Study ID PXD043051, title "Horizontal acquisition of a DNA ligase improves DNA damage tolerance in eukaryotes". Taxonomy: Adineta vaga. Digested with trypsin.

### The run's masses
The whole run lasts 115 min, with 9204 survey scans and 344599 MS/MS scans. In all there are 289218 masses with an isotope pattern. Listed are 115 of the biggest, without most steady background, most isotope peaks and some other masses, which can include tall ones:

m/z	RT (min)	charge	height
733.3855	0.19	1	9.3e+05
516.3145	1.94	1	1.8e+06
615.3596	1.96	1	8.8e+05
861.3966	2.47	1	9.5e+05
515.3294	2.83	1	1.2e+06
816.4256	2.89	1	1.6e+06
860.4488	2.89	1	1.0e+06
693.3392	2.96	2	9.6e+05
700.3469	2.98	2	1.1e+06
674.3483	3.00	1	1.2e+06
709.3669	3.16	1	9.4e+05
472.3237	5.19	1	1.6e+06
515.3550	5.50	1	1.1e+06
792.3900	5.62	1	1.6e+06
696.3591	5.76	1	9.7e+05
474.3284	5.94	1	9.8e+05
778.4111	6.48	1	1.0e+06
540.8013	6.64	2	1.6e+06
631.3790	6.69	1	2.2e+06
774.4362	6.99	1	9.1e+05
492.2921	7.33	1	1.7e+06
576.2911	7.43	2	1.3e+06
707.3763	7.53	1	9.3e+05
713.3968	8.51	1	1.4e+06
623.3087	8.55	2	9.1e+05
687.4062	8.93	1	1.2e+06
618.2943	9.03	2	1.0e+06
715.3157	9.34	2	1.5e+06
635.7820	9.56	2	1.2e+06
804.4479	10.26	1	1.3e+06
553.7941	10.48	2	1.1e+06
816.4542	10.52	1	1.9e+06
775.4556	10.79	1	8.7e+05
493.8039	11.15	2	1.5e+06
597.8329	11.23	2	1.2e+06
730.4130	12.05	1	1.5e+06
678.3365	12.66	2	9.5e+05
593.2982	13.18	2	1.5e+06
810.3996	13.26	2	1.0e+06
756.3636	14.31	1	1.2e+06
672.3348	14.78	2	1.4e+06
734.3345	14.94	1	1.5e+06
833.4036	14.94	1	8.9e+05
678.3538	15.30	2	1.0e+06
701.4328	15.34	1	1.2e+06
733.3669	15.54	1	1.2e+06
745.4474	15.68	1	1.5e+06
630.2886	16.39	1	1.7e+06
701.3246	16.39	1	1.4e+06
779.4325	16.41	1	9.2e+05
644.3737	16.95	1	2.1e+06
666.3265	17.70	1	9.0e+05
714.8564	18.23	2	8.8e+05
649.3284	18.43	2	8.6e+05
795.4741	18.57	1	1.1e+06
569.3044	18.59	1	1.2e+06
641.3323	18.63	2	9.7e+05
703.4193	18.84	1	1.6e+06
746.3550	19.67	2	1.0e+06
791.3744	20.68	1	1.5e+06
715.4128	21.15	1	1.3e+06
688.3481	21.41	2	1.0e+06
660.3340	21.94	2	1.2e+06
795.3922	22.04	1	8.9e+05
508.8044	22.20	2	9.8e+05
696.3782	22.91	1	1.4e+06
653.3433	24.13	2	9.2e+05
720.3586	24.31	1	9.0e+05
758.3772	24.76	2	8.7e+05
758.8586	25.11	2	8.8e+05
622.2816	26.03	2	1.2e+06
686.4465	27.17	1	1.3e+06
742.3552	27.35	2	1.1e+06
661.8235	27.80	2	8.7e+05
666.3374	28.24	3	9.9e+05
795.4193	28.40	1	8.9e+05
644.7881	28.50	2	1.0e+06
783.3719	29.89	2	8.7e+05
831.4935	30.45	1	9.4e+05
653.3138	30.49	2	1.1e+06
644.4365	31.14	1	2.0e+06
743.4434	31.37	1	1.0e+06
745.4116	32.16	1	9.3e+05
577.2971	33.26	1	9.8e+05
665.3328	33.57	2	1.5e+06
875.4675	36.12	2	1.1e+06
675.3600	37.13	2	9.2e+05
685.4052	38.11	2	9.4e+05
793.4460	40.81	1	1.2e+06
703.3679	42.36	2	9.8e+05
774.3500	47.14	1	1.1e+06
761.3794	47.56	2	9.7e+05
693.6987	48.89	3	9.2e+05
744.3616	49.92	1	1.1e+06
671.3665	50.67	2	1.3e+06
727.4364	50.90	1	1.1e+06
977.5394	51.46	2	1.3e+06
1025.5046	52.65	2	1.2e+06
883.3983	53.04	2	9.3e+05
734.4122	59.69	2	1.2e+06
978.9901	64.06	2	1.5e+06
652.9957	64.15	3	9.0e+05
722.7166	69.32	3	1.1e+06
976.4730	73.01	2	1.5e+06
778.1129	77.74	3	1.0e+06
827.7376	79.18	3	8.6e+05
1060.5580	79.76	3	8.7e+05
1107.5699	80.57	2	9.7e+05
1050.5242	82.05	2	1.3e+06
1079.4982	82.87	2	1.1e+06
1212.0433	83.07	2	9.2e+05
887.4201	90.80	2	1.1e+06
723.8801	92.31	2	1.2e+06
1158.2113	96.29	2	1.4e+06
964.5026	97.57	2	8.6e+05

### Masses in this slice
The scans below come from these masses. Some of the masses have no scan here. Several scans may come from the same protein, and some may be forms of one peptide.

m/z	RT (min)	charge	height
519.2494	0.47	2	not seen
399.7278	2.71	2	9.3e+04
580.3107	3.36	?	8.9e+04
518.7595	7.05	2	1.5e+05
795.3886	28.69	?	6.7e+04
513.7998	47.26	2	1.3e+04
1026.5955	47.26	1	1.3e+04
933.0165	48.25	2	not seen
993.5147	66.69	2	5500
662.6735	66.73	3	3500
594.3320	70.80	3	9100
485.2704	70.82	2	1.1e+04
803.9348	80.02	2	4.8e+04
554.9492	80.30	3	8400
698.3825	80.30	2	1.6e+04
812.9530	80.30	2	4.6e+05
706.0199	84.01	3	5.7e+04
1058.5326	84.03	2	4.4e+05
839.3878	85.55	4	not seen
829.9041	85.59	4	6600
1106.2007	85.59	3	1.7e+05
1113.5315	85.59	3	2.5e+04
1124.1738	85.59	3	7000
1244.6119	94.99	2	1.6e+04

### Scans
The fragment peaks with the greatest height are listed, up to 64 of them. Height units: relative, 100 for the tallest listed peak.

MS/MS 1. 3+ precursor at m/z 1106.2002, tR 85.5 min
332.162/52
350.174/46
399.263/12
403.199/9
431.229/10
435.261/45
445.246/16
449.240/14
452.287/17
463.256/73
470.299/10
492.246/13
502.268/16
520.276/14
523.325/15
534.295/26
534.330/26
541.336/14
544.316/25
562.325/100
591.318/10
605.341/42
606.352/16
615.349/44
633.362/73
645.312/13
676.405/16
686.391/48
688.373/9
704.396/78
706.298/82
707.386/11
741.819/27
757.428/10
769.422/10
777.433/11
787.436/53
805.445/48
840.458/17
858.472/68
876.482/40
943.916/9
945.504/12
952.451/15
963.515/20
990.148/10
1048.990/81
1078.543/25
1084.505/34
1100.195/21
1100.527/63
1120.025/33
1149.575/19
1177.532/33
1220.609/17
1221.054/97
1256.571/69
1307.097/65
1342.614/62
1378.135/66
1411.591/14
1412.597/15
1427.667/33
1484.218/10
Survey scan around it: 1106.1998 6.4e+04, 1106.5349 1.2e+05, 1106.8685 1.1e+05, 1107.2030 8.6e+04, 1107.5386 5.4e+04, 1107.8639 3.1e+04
Interpretation: YSVIVAATASDAAPLQYLAPYSGC[Carbamidomethyl]AMGEHFR
Assignment confidence: 0.98
Fragment ions: 332.162: b3-H2O | 350.174: b3 | 399.263: int SVIV | 435.261: a4 | 445.246: b4-H2O | 463.256: b4 | 502.268: int PLQY | 534.330: a5 | 544.316: b5-H2O | 562.325: b5 | 615.349: b6-H2O | 633.362: b6 | 645.312: y5 | 676.405: a7 | 686.391: b7-H2O | 704.396: b7 | 706.298: y12²⁺ | 741.819: y13²⁺ | 787.436: b8-H2O | 805.445: b8 | 858.472: b9-H2O | 876.482: b9 | 943.916: y16²⁺ | 945.504: b10-H2O | 963.515: b10 | 1048.990: y18²⁺ | 1078.543: b11 | 1084.505: y19²⁺ | 1100.195: prec-H2O³⁺ | 1100.527: prec-NH3³⁺ | 1120.025: y20²⁺ | 1149.575: b12 | 1177.532: y21²⁺ | 1220.609: b13 | 1221.054: y22²⁺ | 1256.571: y23²⁺ | 1307.097: y24²⁺ | 1342.614: y25²⁺ | 1378.135: y26²⁺ | 1411.591: y12 | 1412.597: y12 13C | 1427.667: y27²⁺ | 1484.218: y28²⁺

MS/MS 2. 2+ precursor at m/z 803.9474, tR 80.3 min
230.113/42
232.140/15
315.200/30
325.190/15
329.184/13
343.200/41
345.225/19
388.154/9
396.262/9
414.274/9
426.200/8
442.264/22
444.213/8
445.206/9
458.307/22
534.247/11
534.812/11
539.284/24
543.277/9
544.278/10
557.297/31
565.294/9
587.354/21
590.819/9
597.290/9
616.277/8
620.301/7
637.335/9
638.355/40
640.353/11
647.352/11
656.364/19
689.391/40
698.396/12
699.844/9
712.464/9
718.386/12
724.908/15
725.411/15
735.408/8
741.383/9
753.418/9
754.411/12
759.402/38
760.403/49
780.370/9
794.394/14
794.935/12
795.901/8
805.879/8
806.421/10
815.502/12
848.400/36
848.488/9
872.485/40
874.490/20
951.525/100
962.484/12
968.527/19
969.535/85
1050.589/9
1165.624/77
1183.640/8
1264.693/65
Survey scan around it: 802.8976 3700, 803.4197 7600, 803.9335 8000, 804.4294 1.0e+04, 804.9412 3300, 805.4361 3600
Interpretation: unknown

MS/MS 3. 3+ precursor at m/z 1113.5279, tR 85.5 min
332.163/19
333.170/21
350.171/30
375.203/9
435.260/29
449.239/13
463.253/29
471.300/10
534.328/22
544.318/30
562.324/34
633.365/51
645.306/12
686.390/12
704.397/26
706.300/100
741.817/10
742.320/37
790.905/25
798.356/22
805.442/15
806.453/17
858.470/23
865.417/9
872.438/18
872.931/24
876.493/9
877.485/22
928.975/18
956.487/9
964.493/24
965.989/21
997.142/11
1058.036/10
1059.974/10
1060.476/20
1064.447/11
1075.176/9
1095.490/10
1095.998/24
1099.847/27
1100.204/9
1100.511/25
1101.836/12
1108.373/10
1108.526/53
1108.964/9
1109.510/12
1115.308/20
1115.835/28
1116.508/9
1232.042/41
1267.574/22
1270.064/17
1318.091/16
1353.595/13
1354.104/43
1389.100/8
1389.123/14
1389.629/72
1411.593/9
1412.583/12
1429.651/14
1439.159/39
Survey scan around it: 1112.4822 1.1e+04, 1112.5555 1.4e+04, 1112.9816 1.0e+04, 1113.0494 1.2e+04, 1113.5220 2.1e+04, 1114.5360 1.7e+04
Interpretation: YSVIVAATASDAAPLQYLAPYSGC[Carbamidomethyl]AMGEHFR with a sodium ion in place of a proton (+21.982 Da); the site is not settled
Assignment confidence: 0.40
Fragment ions: 332.163: b3-H2O | 350.171: b3 | 435.260: a4 | 463.253: b4 | 534.328: a5 | 544.318: b5-H2O | 562.324: b5 | 633.365: b6 | 645.306: y5 | 686.390: b7-H2O | 704.397: b7 | 706.300: y12²⁺ | 741.817: y13²⁺ | 798.356: y14²⁺ | 805.442: b8 | 858.470: b9-H2O | 876.493: b9 | 997.142: y28³⁺ | 1064.447: y9 | 1100.511: b11 | 1232.042: y22²⁺ | 1267.574: y23²⁺ | 1318.091: y24²⁺ | 1353.595: y25²⁺ | 1389.123: y26²⁺ | 1411.593: y12 | 1429.651: y27-H2O²⁺

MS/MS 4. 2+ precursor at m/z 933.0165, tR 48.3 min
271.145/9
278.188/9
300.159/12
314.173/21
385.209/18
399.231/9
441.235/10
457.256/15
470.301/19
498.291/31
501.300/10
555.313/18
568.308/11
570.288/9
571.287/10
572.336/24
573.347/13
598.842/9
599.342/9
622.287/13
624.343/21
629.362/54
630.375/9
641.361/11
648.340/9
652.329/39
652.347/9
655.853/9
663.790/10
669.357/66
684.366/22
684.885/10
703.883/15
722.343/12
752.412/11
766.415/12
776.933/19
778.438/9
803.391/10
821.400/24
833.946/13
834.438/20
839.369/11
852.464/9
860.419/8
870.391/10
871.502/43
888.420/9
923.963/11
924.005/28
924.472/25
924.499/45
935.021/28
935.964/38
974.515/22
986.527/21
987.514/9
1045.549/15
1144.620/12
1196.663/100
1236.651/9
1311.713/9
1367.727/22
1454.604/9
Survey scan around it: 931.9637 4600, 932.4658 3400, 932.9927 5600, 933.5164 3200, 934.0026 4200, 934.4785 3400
Interpretation: VVDALGNPIDGK[Carbamidomethyl]GPLNTK
Assignment confidence: 0.70
Fragment ions: 314.173: b3 | 385.209: b4 | 498.291: b5 | 555.313: b6 | 568.308: int PIDGK[Carbamidomethyl] | 572.336: y5 | 598.842: y11²⁺ | 599.342: y11²⁺ 13C | 629.362: y6 | 641.361: a7 | 652.329: b7-NH3 | 655.853: y12²⁺ | 669.357: b7 | 684.366: y13²⁺ | 752.412: b15²⁺ | 766.415: b8 | 833.946: y16²⁺ | 871.502: y8 | 924.005: prec-H2O²⁺ | 924.499: prec-NH3²⁺ | 986.527: y9 | 1196.663: y11 | 1236.651: b12 | 1367.727: y13

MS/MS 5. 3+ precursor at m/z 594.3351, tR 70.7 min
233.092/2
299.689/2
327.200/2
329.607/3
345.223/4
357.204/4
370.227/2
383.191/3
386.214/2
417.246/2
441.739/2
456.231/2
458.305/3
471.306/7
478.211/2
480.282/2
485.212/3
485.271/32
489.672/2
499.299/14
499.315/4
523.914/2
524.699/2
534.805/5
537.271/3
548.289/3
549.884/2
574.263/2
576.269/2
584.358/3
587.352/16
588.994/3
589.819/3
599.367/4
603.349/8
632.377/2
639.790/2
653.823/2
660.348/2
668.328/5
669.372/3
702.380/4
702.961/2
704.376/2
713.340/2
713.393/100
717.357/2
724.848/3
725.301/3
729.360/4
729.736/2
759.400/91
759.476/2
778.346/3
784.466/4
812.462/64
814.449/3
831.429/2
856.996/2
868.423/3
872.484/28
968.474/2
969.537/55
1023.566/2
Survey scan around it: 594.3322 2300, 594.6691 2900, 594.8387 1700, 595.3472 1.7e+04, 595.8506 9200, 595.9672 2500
Interpretation: RTGAIVDVPIGDELLGR
Assignment confidence: 0.99
Fragment ions: 299.689: b6²⁺ | 345.223: y3 | 357.204: b7²⁺ | 383.191: int PIGD | 386.214: b4 | 458.305: y4 | 471.306: a5 | 485.271: y9²⁺ | 499.299: b5 | 534.805: y10²⁺ | 587.352: y5 | 702.380: y6 | 713.393: b7 | 759.400: y7 | 784.466: a8 | 812.462: b8 | 872.484: y8 | 969.537: y9

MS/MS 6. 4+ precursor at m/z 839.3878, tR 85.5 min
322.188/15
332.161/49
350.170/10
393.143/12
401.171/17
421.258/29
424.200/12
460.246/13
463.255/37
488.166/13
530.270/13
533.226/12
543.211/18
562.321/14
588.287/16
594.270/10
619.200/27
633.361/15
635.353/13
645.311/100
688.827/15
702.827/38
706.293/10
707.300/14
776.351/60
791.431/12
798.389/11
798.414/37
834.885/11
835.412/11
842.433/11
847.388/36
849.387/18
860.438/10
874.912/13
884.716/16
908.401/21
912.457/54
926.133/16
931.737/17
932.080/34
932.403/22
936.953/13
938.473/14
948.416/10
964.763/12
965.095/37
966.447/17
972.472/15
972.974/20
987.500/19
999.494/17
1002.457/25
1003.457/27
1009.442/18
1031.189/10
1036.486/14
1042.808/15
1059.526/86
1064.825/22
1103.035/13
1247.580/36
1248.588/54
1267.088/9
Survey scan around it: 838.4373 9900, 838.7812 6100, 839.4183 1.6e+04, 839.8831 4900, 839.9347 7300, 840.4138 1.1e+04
Interpretation: YSVIVAATASDAAPLQYLAPYSGC[Carbamidomethyl]AMGEHFR with a calcium ion in place of two protons (+37.947 Da); the site is not settled
Assignment confidence: 0.40
Fragment ions: 322.188: y2 | 332.161: b3-H2O | 350.170: b3 | 424.200: y7²⁺ | 463.255: b4 | 562.321: b5 | 588.287: y4 | 633.361: b6 | 645.311: y5 | 706.293: y12²⁺ | 776.351: y6 | 834.885: prec-H2O⁴⁺ | 847.388: y7 | 931.737: y26³⁺ | 932.080: y26³⁺ 13C | 964.763: y27³⁺ | 965.095: y27³⁺ 13C | 1002.457: y28³⁺

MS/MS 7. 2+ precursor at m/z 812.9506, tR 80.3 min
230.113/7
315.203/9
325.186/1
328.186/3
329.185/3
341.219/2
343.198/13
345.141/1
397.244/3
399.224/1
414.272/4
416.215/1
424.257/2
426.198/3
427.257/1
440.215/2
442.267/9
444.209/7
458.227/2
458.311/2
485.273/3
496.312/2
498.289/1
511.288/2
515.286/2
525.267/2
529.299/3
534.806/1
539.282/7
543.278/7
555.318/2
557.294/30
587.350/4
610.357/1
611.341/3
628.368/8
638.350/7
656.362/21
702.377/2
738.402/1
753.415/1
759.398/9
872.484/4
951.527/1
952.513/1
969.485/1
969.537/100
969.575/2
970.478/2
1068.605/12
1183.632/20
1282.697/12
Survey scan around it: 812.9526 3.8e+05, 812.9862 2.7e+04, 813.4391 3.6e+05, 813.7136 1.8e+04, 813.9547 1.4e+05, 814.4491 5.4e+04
Relative to scan 5, the neutral mass is about 156.10 Da lighter. Recurring here: scan 5's y4, y5, y6, y7, y8, y9, y9²⁺ and y10²⁺. Moved by the same mass: that scan's b4 to 230.113 (b3 here), b5 to 343.198 (b4 here), b7 to 557.294 (b6 here), b8 to 656.362 (b7 here).
Interpretation: TGAIVDVPIGDELLGR
Assignment confidence: 0.99
Fragment ions: 230.113: b3 | 315.203: a4 | 325.186: b4-H2O | 328.186: int IVD | 341.219: int GAIV | 343.198: b4 | 399.224: int AIVD | 414.272: a5 | 424.257: b5-H2O | 427.257: int IVDV | 442.267: b5 | 458.311: y4 | 485.273: y9²⁺ | 529.299: a6 | 534.806: y10²⁺ | 539.282: b6-H2O | 557.294: b6 | 587.350: y5 | 628.368: a7 | 638.350: b7-H2O | 656.362: b7 | 702.377: y6 | 753.415: b8 | 759.398: y7 | 872.484: y8 | 951.527: y9-H2O | 952.513: y9-NH3 | 969.537: y9 | 1068.605: y10 | 1183.632: y11 | 1282.697: y12

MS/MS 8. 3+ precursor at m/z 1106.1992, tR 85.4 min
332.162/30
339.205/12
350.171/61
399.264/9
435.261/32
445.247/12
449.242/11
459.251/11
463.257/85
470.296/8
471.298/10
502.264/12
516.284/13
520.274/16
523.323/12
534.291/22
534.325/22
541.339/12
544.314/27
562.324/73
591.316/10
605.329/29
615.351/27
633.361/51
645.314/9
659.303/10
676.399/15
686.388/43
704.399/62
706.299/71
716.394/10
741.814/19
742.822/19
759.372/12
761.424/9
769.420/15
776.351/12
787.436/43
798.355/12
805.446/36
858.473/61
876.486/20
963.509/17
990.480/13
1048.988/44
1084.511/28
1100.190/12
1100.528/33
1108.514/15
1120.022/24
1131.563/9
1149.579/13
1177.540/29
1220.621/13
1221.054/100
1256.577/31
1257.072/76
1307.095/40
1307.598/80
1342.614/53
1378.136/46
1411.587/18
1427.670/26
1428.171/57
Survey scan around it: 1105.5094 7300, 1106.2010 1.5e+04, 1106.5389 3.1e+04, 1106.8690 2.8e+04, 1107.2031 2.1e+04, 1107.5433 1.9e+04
Same precursor as scan 1 and at about the same time. Shared peaks include that scan's y20²⁺, y21²⁺, y22²⁺, y23²⁺, y24²⁺, y25²⁺, y26²⁺ and y27²⁺.
Interpretation: YSVIVAATASDAAPLQYLAPYSGC[Carbamidomethyl]AMGEHFR
Assignment confidence: 0.98
Fragment ions: 332.162: b3-H2O | 339.205: int PLQ | 350.171: b3 | 399.264: int SVIV | 435.261: a4 | 445.247: b4-H2O | 459.251: y3 | 463.257: b4 | 502.264: int PLQY | 534.325: a5 | 544.314: b5-H2O | 562.324: b5 | 615.351: b6-H2O | 633.361: b6 | 645.314: y5 | 676.399: a7 | 686.388: b7-H2O | 704.399: b7 | 706.299: y12²⁺ | 741.814: y13²⁺ | 776.351: y6 | 787.436: b8-H2O | 798.355: y14²⁺ | 805.446: b8 | 858.473: b9-H2O | 876.486: b9 | 963.509: b10 | 1048.988: y18²⁺ | 1084.511: y19²⁺ | 1100.190: prec-H2O³⁺ | 1100.528: prec-NH3³⁺ | 1120.022: y20²⁺ | 1131.563: b12-H2O | 1149.579: b12 | 1177.540: y21²⁺ | 1220.621: b13 | 1221.054: y22²⁺ | 1256.577: y23²⁺ | 1257.072: y23²⁺ 13C | 1307.095: y24²⁺ | 1307.598: y24²⁺ 13C | 1342.614: y25²⁺ | 1378.136: y26²⁺ | 1411.587: y12 | 1427.670: y27²⁺ | 1428.171: y27²⁺ 13C

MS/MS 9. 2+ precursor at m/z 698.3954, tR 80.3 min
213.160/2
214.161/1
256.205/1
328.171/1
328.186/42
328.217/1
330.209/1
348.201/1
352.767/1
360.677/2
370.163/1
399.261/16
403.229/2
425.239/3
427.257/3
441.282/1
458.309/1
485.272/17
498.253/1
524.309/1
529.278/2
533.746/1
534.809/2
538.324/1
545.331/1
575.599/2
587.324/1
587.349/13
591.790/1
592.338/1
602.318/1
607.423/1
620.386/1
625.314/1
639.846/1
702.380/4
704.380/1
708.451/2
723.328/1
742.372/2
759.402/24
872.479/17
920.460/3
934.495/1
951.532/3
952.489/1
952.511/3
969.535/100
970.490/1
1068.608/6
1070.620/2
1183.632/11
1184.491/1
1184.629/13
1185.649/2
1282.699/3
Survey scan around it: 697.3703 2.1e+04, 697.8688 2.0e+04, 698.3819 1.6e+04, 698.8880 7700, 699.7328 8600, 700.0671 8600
Against scan 7, this peptide measures about 229.11 Da lighter. Recurring here: that scan's y7, y8, y9, y9²⁺, y10, y10²⁺, y11 and y12. Moved by the same mass: that scan's b5 to 213.160 (b2 here), b6 to 328.186 (b3 here), b7 to 427.257 (b4 here), b8 to 524.309 (b5 here).
Interpretation: IVDVPIGDELLGR
Assignment confidence: 0.99
Fragment ions: 213.160: b2 | 328.186: b3 | 399.261: a4 | 425.239: int DVPI | 427.257: b4 | 441.282: y4-NH3 | 458.309: y4 | 485.272: y9²⁺ | 524.309: b5 | 534.809: y10²⁺ | 587.349: y5 | 702.380: y6 | 742.372: y7-NH3 | 759.402: y7 | 872.479: y8 | 951.532: y9-H2O | 952.511: y9-NH3 | 969.535: y9 | 1068.608: y10 | 1183.632: y11 | 1184.629: y11 13C | 1282.699: y12

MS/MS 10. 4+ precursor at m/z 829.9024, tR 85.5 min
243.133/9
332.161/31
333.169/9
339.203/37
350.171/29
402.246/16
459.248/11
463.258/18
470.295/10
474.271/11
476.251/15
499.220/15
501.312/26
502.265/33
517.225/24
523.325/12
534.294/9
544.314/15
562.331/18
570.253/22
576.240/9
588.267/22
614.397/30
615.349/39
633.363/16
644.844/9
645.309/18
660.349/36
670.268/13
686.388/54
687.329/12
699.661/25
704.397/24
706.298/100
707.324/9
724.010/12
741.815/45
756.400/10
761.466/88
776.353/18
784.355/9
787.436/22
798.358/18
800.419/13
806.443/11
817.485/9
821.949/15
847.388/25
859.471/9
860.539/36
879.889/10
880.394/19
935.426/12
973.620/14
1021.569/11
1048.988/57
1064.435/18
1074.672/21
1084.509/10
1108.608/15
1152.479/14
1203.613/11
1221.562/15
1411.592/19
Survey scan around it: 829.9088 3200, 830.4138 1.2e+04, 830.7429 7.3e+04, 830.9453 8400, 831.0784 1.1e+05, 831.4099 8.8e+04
Same neutral mass as scan 1, at another charge and at about the same time. The peaks in common include scan 1's b6, b7, y5, y12, y12²⁺, y13²⁺, y18²⁺ and y19²⁺.
Interpretation: YSVIVAATASDAAPLQYLAPYSGC[Carbamidomethyl]AMGEHFR
Assignment confidence: 0.99
Fragment ions: 332.161: b3-H2O | 339.203: int PLQ | 350.171: b3 | 459.248: y3 | 463.258: b4 | 476.251: int QYLA | 502.265: int PLQY | 544.314: b5-H2O | 576.240: y10²⁺ | 615.349: b6-H2O | 633.363: b6 | 645.309: y5 | 686.388: b7-H2O | 699.661: y18³⁺ | 704.397: b7 | 706.298: y12²⁺ | 741.815: y13²⁺ | 776.353: y6 | 787.436: b8-H2O | 798.358: y14²⁺ | 847.388: y7 | 879.889: y15²⁺ | 880.394: y15²⁺ 13C | 1048.988: y18²⁺ | 1064.435: y9 | 1084.509: y19²⁺ | 1411.592: y12

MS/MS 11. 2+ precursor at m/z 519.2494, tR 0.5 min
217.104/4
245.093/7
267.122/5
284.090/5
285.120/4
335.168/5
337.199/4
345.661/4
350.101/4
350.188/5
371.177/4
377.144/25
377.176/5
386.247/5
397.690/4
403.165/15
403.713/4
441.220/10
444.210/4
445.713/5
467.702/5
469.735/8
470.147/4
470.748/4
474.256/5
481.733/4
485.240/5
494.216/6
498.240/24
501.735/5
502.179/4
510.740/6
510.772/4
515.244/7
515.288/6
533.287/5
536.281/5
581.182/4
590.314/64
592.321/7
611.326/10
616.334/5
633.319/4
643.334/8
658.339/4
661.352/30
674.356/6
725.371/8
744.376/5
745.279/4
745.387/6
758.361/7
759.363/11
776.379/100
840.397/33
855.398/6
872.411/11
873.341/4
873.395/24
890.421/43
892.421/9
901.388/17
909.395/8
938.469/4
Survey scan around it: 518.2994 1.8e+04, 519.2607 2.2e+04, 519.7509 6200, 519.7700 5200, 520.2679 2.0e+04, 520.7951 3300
Interpretation: FNDAGEEKK
Assignment confidence: 0.99
Fragment ions: 245.093: b2-NH3 | 377.144: b3 | 444.210: int GEEK | 445.713: y8²⁺ | 510.740: prec-NH3²⁺ | 533.287: y4 | 590.314: y5 | 643.334: y6-H2O | 661.352: y6 | 745.279: b7-H2O | 758.361: y7-H2O | 776.379: y7 | 872.411: y8-H2O | 873.395: y8-NH3 | 890.421: y8

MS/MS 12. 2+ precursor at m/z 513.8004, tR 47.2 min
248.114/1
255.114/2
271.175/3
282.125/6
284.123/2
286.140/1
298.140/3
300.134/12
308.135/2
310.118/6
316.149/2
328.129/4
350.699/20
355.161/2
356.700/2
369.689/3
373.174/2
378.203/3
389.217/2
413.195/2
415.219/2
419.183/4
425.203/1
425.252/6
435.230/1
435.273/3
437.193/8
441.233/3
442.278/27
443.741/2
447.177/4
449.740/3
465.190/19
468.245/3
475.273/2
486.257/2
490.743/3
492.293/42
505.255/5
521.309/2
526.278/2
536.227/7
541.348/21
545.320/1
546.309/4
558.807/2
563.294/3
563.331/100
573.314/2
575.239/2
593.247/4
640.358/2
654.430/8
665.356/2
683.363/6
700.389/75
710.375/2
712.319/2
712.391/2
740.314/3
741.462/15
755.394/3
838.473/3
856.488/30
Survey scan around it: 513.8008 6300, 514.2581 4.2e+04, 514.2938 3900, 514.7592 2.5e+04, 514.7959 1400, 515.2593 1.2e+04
Interpretation: AVDSLVPIGR
Assignment confidence: 0.99
Fragment ions: 271.175: y5²⁺ | 286.140: b3 | 298.140: int DSL-H2O | 316.149: int DSL | 355.161: b4-H2O | 373.174: b4 | 415.219: int VDSL | 425.252: y4-NH3 | 442.278: y4 | 468.245: b5-H2O | 486.257: b5 | 541.348: y5 | 654.430: y6 | 741.462: y7 | 838.473: y8-H2O | 856.488: y8

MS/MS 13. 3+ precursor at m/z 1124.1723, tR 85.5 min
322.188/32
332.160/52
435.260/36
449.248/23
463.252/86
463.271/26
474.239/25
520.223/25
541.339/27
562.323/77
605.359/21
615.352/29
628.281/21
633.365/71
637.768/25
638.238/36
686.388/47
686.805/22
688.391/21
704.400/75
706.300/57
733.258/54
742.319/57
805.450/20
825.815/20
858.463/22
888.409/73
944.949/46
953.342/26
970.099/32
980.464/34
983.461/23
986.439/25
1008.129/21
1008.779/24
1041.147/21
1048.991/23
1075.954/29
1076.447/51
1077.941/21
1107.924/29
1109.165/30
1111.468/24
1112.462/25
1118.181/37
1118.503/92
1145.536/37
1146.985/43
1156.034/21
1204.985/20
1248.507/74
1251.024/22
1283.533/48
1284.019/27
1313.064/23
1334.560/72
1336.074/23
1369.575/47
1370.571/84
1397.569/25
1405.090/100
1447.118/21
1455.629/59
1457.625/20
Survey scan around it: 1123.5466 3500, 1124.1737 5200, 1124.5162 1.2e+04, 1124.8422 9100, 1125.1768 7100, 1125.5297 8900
Interpretation: YSVIVAATASDAAPLQYLAPYSGC[Carbamidomethyl]AM[Oxidation]GEHFR and a calcium ion in place of two protons (+37.947 Da), position not fixed by the fragments
Assignment confidence: 0.35
Fragment ions: 322.188: y2 | 332.160: b3-H2O | 435.260: a4 | 463.252: b4 | 562.323: b5 | 605.359: a6 | 615.352: b6-H2O | 633.365: b6 | 686.388: b7-H2O | 704.400: b7 | 733.258: y12²⁺ | 805.450: b8 | 858.463: b9-H2O | 1075.954: y18²⁺ | 1076.447: y18²⁺ 13C | 1111.468: y19²⁺ | 1118.181: prec-H2O³⁺ | 1118.503: prec-NH3³⁺ | 1146.985: y20²⁺ | 1283.533: y23²⁺ | 1369.575: y25²⁺ | 1405.090: y26²⁺

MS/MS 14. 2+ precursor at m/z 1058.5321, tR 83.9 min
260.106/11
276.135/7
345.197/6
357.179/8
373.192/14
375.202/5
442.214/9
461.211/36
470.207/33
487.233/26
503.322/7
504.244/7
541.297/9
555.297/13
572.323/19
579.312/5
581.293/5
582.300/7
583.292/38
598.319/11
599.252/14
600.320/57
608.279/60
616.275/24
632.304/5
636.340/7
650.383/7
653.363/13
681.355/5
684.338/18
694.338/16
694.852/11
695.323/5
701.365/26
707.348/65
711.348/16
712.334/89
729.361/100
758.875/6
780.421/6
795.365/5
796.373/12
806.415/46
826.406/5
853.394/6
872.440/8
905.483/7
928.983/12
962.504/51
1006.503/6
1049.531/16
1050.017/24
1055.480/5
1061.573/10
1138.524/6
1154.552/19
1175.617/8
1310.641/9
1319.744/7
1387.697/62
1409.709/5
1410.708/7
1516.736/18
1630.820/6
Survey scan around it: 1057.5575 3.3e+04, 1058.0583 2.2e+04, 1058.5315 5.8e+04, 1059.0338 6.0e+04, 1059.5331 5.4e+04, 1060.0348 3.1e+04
Interpretation: GMALNLEPDNVGVVVFGNDR
Assignment confidence: 0.99
Fragment ions: 260.106: b3 | 345.197: a4 | 357.179: int NLE | 373.192: b4 | 461.211: y4 | 470.207: b5-NH3 | 487.233: b5 | 572.323: a6 | 579.312: y11-H2O²⁺ | 583.292: b6-NH3 | 600.320: b6 | 608.279: y5 | 701.365: a7 | 707.348: y6 | 711.348: b7-H2O | 712.334: b7-NH3 | 729.361: b7 | 758.875: y14²⁺ | 806.415: y7 | 826.406: b8 | 872.440: y16²⁺ | 905.483: y8 | 928.983: y17²⁺ | 962.504: y9 | 1049.531: prec-H2O²⁺ | 1050.017: prec-NH3²⁺ | 1055.480: b10 | 1061.573: y10 | 1154.552: b11 | 1175.617: y11 | 1310.641: b13 | 1387.697: y13 | 1409.709: b14 | 1410.708: b14 13C | 1516.736: y14

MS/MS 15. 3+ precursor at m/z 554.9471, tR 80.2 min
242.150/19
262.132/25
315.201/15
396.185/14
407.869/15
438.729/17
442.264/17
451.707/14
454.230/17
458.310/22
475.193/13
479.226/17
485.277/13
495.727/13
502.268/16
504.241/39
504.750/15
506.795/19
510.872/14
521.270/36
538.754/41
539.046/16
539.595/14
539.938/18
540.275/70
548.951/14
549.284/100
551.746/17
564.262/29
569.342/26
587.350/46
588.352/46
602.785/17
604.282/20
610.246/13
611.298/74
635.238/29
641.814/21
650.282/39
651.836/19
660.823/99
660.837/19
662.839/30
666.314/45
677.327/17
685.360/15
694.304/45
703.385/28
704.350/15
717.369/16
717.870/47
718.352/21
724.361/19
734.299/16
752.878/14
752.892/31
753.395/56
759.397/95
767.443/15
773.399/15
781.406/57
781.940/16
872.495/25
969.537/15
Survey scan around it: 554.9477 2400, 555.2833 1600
Compared with scan 7, this peptide measures about 37.93 Da heavier. Shared peaks include that scan's b5, y4, y5, y7, y8, y9 and y9²⁺. Moved by the same mass: that scan's b7 to 694.304.
Interpretation: TGAIVDVPIGDELLGR plus a calcium ion in place of two protons (+37.947 Da), site not determined
Assignment confidence: 0.90
Fragment ions: 242.150: int GAI | 442.264: b5 | 458.310: y4 | 485.277: y9²⁺ | 521.270: y15³⁺ | 548.951: prec-H2O³⁺ | 549.284: prec-NH3³⁺ | 569.342: y5-H2O | 587.350: y5 | 602.785: y11-NH3²⁺ | 611.298: y11²⁺ | 660.823: y12²⁺ | 666.314: a7 | 685.360: y6-NH3 | 694.304: b7 | 717.369: y13²⁺ | 752.892: y14²⁺ | 759.397: y7 | 781.406: y15²⁺ | 872.495: y8 | 969.537: y9

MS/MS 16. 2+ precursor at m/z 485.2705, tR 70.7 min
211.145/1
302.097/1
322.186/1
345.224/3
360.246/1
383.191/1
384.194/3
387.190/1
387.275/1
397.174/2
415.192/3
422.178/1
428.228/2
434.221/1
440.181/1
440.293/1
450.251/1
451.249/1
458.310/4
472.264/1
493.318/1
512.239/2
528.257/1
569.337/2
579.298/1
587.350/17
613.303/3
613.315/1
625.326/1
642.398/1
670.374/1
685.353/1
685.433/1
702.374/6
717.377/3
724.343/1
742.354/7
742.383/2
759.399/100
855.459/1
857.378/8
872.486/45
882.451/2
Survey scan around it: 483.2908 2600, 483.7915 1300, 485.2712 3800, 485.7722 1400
Against scan 9, this peptide measures about 426.25 Da lighter. Shared peaks include scan 9's y4, y5, y6, y7 and y8.
Interpretation: PIGDELLGR
Assignment confidence: 0.99
Fragment ions: 211.145: b2 | 302.097: int GDE | 345.224: y3 | 383.191: b4 | 428.228: y8-NH3²⁺ | 458.310: y4 | 512.239: b5 | 569.337: y5-H2O | 587.350: y5 | 625.326: b6 | 685.353: y6-NH3 | 702.374: y6 | 742.383: y7-NH3 | 759.399: y7 | 855.459: y8-NH3 | 872.486: y8

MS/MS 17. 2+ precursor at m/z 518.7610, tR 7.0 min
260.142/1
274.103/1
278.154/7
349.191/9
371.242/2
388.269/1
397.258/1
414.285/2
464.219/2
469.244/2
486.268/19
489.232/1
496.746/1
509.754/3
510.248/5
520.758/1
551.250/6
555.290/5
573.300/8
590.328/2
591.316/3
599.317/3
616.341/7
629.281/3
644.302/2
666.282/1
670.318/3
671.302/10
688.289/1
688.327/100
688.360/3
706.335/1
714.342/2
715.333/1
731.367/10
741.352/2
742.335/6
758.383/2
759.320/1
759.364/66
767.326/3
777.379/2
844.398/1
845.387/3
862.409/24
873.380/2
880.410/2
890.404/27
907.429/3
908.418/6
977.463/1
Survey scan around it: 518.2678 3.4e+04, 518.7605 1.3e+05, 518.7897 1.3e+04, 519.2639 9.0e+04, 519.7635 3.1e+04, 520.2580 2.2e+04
Interpretation: RLTDSDAMK
Assignment confidence: 0.99
Fragment ions: 260.142: y2-H2O | 274.103: int SDA | 278.154: y2 | 349.191: y3 | 371.242: b3 | 464.219: y4 | 469.244: b4-NH3 | 486.268: b4 | 509.754: prec-H2O²⁺ | 510.248: prec-NH3²⁺ | 551.250: y5 | 555.290: b5-H2O | 573.300: b5 | 666.282: y6 | 670.318: b6-H2O | 671.302: b6-NH3 | 688.327: b6 | 731.367: a7 | 741.352: b7-H2O | 742.335: b7-NH3 | 759.364: b7 | 767.326: y7 | 862.409: a8 | 873.380: b8-NH3 | 880.410: y8 | 890.404: b8

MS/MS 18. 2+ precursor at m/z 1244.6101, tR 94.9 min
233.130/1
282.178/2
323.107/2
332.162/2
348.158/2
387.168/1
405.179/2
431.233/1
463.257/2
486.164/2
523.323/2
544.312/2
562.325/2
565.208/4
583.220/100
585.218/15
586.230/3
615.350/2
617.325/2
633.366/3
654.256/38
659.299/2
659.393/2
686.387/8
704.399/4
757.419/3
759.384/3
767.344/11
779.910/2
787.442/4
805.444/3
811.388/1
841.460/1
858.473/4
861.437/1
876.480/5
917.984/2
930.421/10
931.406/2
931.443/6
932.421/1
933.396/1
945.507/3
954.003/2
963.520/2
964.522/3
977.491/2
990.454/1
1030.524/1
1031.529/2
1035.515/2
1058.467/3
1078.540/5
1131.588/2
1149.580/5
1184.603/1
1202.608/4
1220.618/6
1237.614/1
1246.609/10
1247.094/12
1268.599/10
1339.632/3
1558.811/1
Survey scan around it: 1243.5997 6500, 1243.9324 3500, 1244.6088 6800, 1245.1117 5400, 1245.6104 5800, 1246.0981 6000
Against scan 8, the neutral mass is about 828.37 Da lighter. Recurring here: that scan's b5, b6, b7, b8, b9, b10, b12 and b13. Moved by the same mass: scan 8's y12 to 583.220 (y5 here).
Interpretation: YSVIVAATASDAAPLQYLAPYSGC[Carbamidomethyl]
Assignment confidence: 0.99
Fragment ions: 323.107: y3 | 332.162: b3-H2O | 348.158: int PYS | 405.179: int PYSG | 463.257: b4 | 486.164: y4 | 544.312: b5-H2O | 562.325: b5 | 565.208: y5-H2O | 583.220: y5 | 615.350: b6-H2O | 633.366: b6 | 654.256: y6 | 686.387: b7-H2O | 704.399: b7 | 767.344: y7 | 787.442: b8-H2O | 805.444: b8 | 858.473: b9-H2O | 876.480: b9 | 930.421: y8 | 945.507: b10-H2O | 963.520: b10 | 1058.467: y9 | 1078.540: b11 | 1131.588: b12-H2O | 1149.580: b12 | 1202.608: b13-H2O | 1220.618: b13 | 1268.599: y11 | 1339.632: y12 | 1558.811: b16

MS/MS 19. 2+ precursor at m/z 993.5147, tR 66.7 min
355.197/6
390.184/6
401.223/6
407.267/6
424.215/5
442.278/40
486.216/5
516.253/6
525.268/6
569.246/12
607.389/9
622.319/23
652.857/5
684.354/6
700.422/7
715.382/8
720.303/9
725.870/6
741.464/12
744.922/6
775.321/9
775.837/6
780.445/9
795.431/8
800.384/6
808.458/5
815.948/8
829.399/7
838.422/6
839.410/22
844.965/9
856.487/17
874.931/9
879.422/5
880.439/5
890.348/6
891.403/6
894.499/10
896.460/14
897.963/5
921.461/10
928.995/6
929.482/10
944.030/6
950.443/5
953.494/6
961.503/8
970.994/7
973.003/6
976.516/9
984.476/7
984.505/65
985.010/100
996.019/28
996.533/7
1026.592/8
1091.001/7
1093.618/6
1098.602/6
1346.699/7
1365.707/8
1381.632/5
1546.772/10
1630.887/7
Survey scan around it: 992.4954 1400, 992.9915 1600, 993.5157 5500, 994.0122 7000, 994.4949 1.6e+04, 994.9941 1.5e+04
Interpretation: EPMQTGMK[Carbamidomethyl]AVDSLVPIGR
Assignment confidence: 0.35
Fragment ions: 442.278: y4 | 569.246: b5-H2O | 741.464: y7 | 775.321: b7 | 856.487: y8 | 928.995: y17²⁺ | 984.505: prec-H2O²⁺ | 985.010: prec-NH3²⁺ | 1026.592: y10

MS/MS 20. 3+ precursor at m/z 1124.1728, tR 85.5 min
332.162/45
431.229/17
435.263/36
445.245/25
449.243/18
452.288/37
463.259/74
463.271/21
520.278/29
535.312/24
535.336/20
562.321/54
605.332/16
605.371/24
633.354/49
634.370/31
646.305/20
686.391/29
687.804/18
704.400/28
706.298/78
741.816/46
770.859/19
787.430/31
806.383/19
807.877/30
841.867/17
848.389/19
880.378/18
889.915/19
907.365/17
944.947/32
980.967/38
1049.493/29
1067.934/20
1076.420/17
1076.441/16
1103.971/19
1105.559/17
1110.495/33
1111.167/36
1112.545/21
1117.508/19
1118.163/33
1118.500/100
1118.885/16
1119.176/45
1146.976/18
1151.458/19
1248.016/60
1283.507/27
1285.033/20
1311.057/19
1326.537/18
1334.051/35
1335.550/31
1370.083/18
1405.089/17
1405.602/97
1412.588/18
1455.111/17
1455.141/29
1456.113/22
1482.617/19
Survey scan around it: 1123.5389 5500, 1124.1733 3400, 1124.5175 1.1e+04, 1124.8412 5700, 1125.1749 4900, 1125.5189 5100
Interpretation: YSVIVAATASDAAP[Oxidation]LQYLAPYSGC[Carbamidomethyl]AMGEHFR with a calcium ion in place of two protons (+37.947 Da) (unlocalised)
Assignment confidence: 0.40
Fragment ions: 332.162: b3-H2O | 445.245: b4-H2O | 463.259: b4 | 562.321: b5 | 633.354: b6 | 686.391: b7-H2O | 704.400: b7 | 706.298: y12²⁺ | 741.816: y13²⁺ | 787.430: b8-H2O | 1118.163: prec-H2O³⁺ | 1118.500: prec-NH3³⁺ | 1151.458: y10 | 1248.016: y22²⁺ | 1334.051: y24²⁺ | 1405.089: y26²⁺ | 1482.617: y13

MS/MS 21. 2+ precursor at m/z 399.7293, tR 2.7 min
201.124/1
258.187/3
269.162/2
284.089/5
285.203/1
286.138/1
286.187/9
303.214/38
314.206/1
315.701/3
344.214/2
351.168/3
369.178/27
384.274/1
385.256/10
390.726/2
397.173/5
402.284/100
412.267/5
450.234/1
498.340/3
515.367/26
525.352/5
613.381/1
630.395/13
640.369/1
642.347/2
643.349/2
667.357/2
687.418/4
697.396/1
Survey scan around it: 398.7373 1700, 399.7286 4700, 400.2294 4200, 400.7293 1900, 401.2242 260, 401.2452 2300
Interpretation: [Glu->pyro-Glu]-EGDIVKR
Assignment confidence: 0.90
Fragment ions: 258.187: y4²⁺ | 284.089: b3 | 285.203: y2-H2O | 286.138: int GDI | 286.187: y2-NH3 | 303.214: y2 | 315.701: y5²⁺ | 344.214: y6²⁺ | 369.178: a4 | 384.274: y3-H2O | 385.256: y3-NH3 | 390.726: prec-H2O²⁺ | 397.173: b4 | 402.284: y3 | 498.340: y4-NH3 | 515.367: y4 | 630.395: y5 | 687.418: y6

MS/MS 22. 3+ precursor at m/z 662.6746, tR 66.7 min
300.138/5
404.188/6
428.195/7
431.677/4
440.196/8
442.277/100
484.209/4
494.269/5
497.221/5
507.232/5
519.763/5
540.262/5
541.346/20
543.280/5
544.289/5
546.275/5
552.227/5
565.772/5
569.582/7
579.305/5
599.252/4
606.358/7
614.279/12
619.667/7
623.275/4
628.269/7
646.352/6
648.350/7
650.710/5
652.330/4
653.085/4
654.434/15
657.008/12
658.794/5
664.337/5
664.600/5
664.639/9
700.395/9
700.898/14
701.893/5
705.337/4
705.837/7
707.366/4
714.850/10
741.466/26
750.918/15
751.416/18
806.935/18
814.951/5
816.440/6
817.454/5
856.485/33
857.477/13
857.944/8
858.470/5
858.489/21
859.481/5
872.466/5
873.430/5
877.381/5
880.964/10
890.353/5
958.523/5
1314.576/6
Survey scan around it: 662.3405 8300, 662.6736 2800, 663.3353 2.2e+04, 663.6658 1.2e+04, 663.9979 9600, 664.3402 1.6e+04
Compared with scan 12, this peptide measures about 959.42 Da heavier. The peaks in common include that scan's y4, y5, y6, y7 and y8.
Interpretation: EPMQTGMK[Carbamidomethyl]AVDSLVPIGR
Assignment confidence: 0.70
Fragment ions: 442.277: y4 | 507.232: b9-H2O²⁺ | 541.346: y5 | 565.772: b10²⁺ | 606.358: y11²⁺ | 614.279: b11-H2O²⁺ | 619.667: y17³⁺ | 623.275: b11²⁺ | 654.434: y6 | 657.008: prec-NH3³⁺ | 700.395: y13²⁺ | 700.898: y13²⁺ 13C | 741.466: y7 | 750.918: y14²⁺ | 751.416: y14²⁺ 13C | 814.951: y15²⁺ | 856.485: y8 | 1314.576: b12-H2O

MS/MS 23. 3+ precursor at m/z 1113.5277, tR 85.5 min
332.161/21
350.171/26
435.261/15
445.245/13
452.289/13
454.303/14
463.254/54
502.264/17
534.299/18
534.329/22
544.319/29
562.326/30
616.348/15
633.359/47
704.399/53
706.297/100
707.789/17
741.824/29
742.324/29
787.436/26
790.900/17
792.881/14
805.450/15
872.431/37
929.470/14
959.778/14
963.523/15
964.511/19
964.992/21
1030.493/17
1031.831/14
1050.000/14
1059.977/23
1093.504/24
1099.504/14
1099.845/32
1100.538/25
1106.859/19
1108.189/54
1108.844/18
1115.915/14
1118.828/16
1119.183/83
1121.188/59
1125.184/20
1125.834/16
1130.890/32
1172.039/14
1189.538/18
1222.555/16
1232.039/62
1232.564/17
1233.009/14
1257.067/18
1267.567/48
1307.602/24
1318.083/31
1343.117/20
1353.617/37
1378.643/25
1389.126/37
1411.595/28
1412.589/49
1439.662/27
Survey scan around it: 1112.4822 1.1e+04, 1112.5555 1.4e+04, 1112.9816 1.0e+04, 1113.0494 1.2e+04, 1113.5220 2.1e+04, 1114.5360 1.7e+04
Interpretation: YSVIVAATASDAAPLQYLAPYSGC[Carbamidomethyl]AMGEHFR plus a sodium ion in place of a proton (+21.982 Da), site not determined
Assignment confidence: 0.40
Fragment ions: 332.161: b3-H2O | 350.171: b3 | 435.261: a4 | 445.245: b4-H2O | 463.254: b4 | 502.264: int PLQY | 534.329: a5 | 544.319: b5-H2O | 562.326: b5 | 633.359: b6 | 704.399: b7 | 706.297: y12²⁺ | 741.824: y13²⁺ | 742.324: y13²⁺ 13C | 787.436: b8-H2O | 805.450: b8 | 963.523: b10 | 1100.538: b11 | 1232.039: y22²⁺ | 1267.567: y23²⁺ | 1318.083: y24²⁺ | 1353.617: y25²⁺ | 1389.126: y26²⁺ | 1411.595: y12

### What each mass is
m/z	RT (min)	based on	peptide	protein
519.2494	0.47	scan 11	FNDAGEEKK	ATP synthase subunit alpha, mitochondrial (A0A813YTP9)
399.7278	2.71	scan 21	[Glu->pyro-Glu]-EGDIVKR	ATP synthase subunit alpha, mitochondrial (A0A813YTP9)
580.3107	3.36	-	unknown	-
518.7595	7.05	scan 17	RLTDSDAMK	ATP synthase subunit alpha, mitochondrial (A0A813YTP9)
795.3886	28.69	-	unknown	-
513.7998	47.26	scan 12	AVDSLVPIGR	ATP synthase subunit alpha, mitochondrial (A0A813YTP9)
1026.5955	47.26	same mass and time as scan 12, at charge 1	AVDSLVPIGR	ATP synthase subunit alpha, mitochondrial (A0A813YTP9)
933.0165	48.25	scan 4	VVDALGNPIDGK[Carbamidomethyl]GPLNTK (uncertain)	ATP synthase subunit alpha, mitochondrial (A0A813YTP9), if the peptide is right
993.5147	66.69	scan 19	EPMQTGMK[Carbamidomethyl]AVDSLVPIGR (only a guess)	ATP synthase subunit alpha, mitochondrial (A0A813YTP9), if the peptide is right
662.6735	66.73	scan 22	EPMQTGMK[Carbamidomethyl]AVDSLVPIGR (uncertain)	ATP synthase subunit alpha, mitochondrial (A0A813YTP9), if the peptide is right
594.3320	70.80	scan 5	RTGAIVDVPIGDELLGR	ATP synthase subunit alpha, mitochondrial (A0A813YTP9)
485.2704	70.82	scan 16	PIGDELLGR	ATP synthase subunit alpha, mitochondrial (A0A813YTP9)
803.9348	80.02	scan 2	unknown	-
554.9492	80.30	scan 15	TGAIVDVPIGDELLGR with a calcium ion in place of two protons (+37.947 Da) (unlocalised)	ATP synthase subunit alpha, mitochondrial (A0A813YTP9)
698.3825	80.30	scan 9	IVDVPIGDELLGR	ATP synthase subunit alpha, mitochondrial (A0A813YTP9)
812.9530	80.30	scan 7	TGAIVDVPIGDELLGR	ATP synthase subunit alpha, mitochondrial (A0A813YTP9)
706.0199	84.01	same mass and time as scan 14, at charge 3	GMALNLEPDNVGVVVFGNDR	ATP synthase subunit alpha, mitochondrial (A0A813YTP9)
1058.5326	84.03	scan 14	GMALNLEPDNVGVVVFGNDR	ATP synthase subunit alpha, mitochondrial (A0A813YTP9)
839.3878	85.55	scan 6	YSVIVAATASDAAPLQYLAPYSGC[Carbamidomethyl]AMGEHFR, carrying a calcium ion in place of two protons (+37.947 Da) at an undetermined site (only a guess)	ATP synthase subunit alpha, mitochondrial (A0A813YTP9), if the peptide is right
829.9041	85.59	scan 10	YSVIVAATASDAAPLQYLAPYSGC[Carbamidomethyl]AMGEHFR	ATP synthase subunit alpha, mitochondrial (A0A813YTP9)
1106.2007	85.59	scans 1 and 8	YSVIVAATASDAAPLQYLAPYSGC[Carbamidomethyl]AMGEHFR	ATP synthase subunit alpha, mitochondrial (A0A813YTP9)
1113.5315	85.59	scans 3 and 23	YSVIVAATASDAAPLQYLAPYSGC[Carbamidomethyl]AMGEHFR + a sodium ion in place of a proton (+21.982 Da) (site open) (only a guess)	ATP synthase subunit alpha, mitochondrial (A0A813YTP9), if the peptide is right
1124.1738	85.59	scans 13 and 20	YSVIVAATASDAAP[Oxidation]LQYLAPYSGC[Carbamidomethyl]AMGEHFR + a calcium ion in place of two protons (+37.947 Da) (site open) (only a guess)	ATP synthase subunit alpha, mitochondrial (A0A813YTP9), if the peptide is right
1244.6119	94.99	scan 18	YSVIVAATASDAAPLQYLAPYSGC[Carbamidomethyl]	ATP synthase subunit alpha, mitochondrial (A0A813YTP9)

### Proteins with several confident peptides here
- Scans 1, 5, 7, 8, 9, 10, 11, 12, 14, 15, 16, 17, 18 and 21: 11 peptides of ATP synthase subunit alpha, mitochondrial (BJG266_LOCUS9839, A0A813YTP9, Adineta steineri). These scans cover residues 643-662, 666-688, 734-743, 771-779 and 801-840 of its 1092 residues. Scans 3, 4, 6, 13, 19, 20, 22 and 23 may belong here too.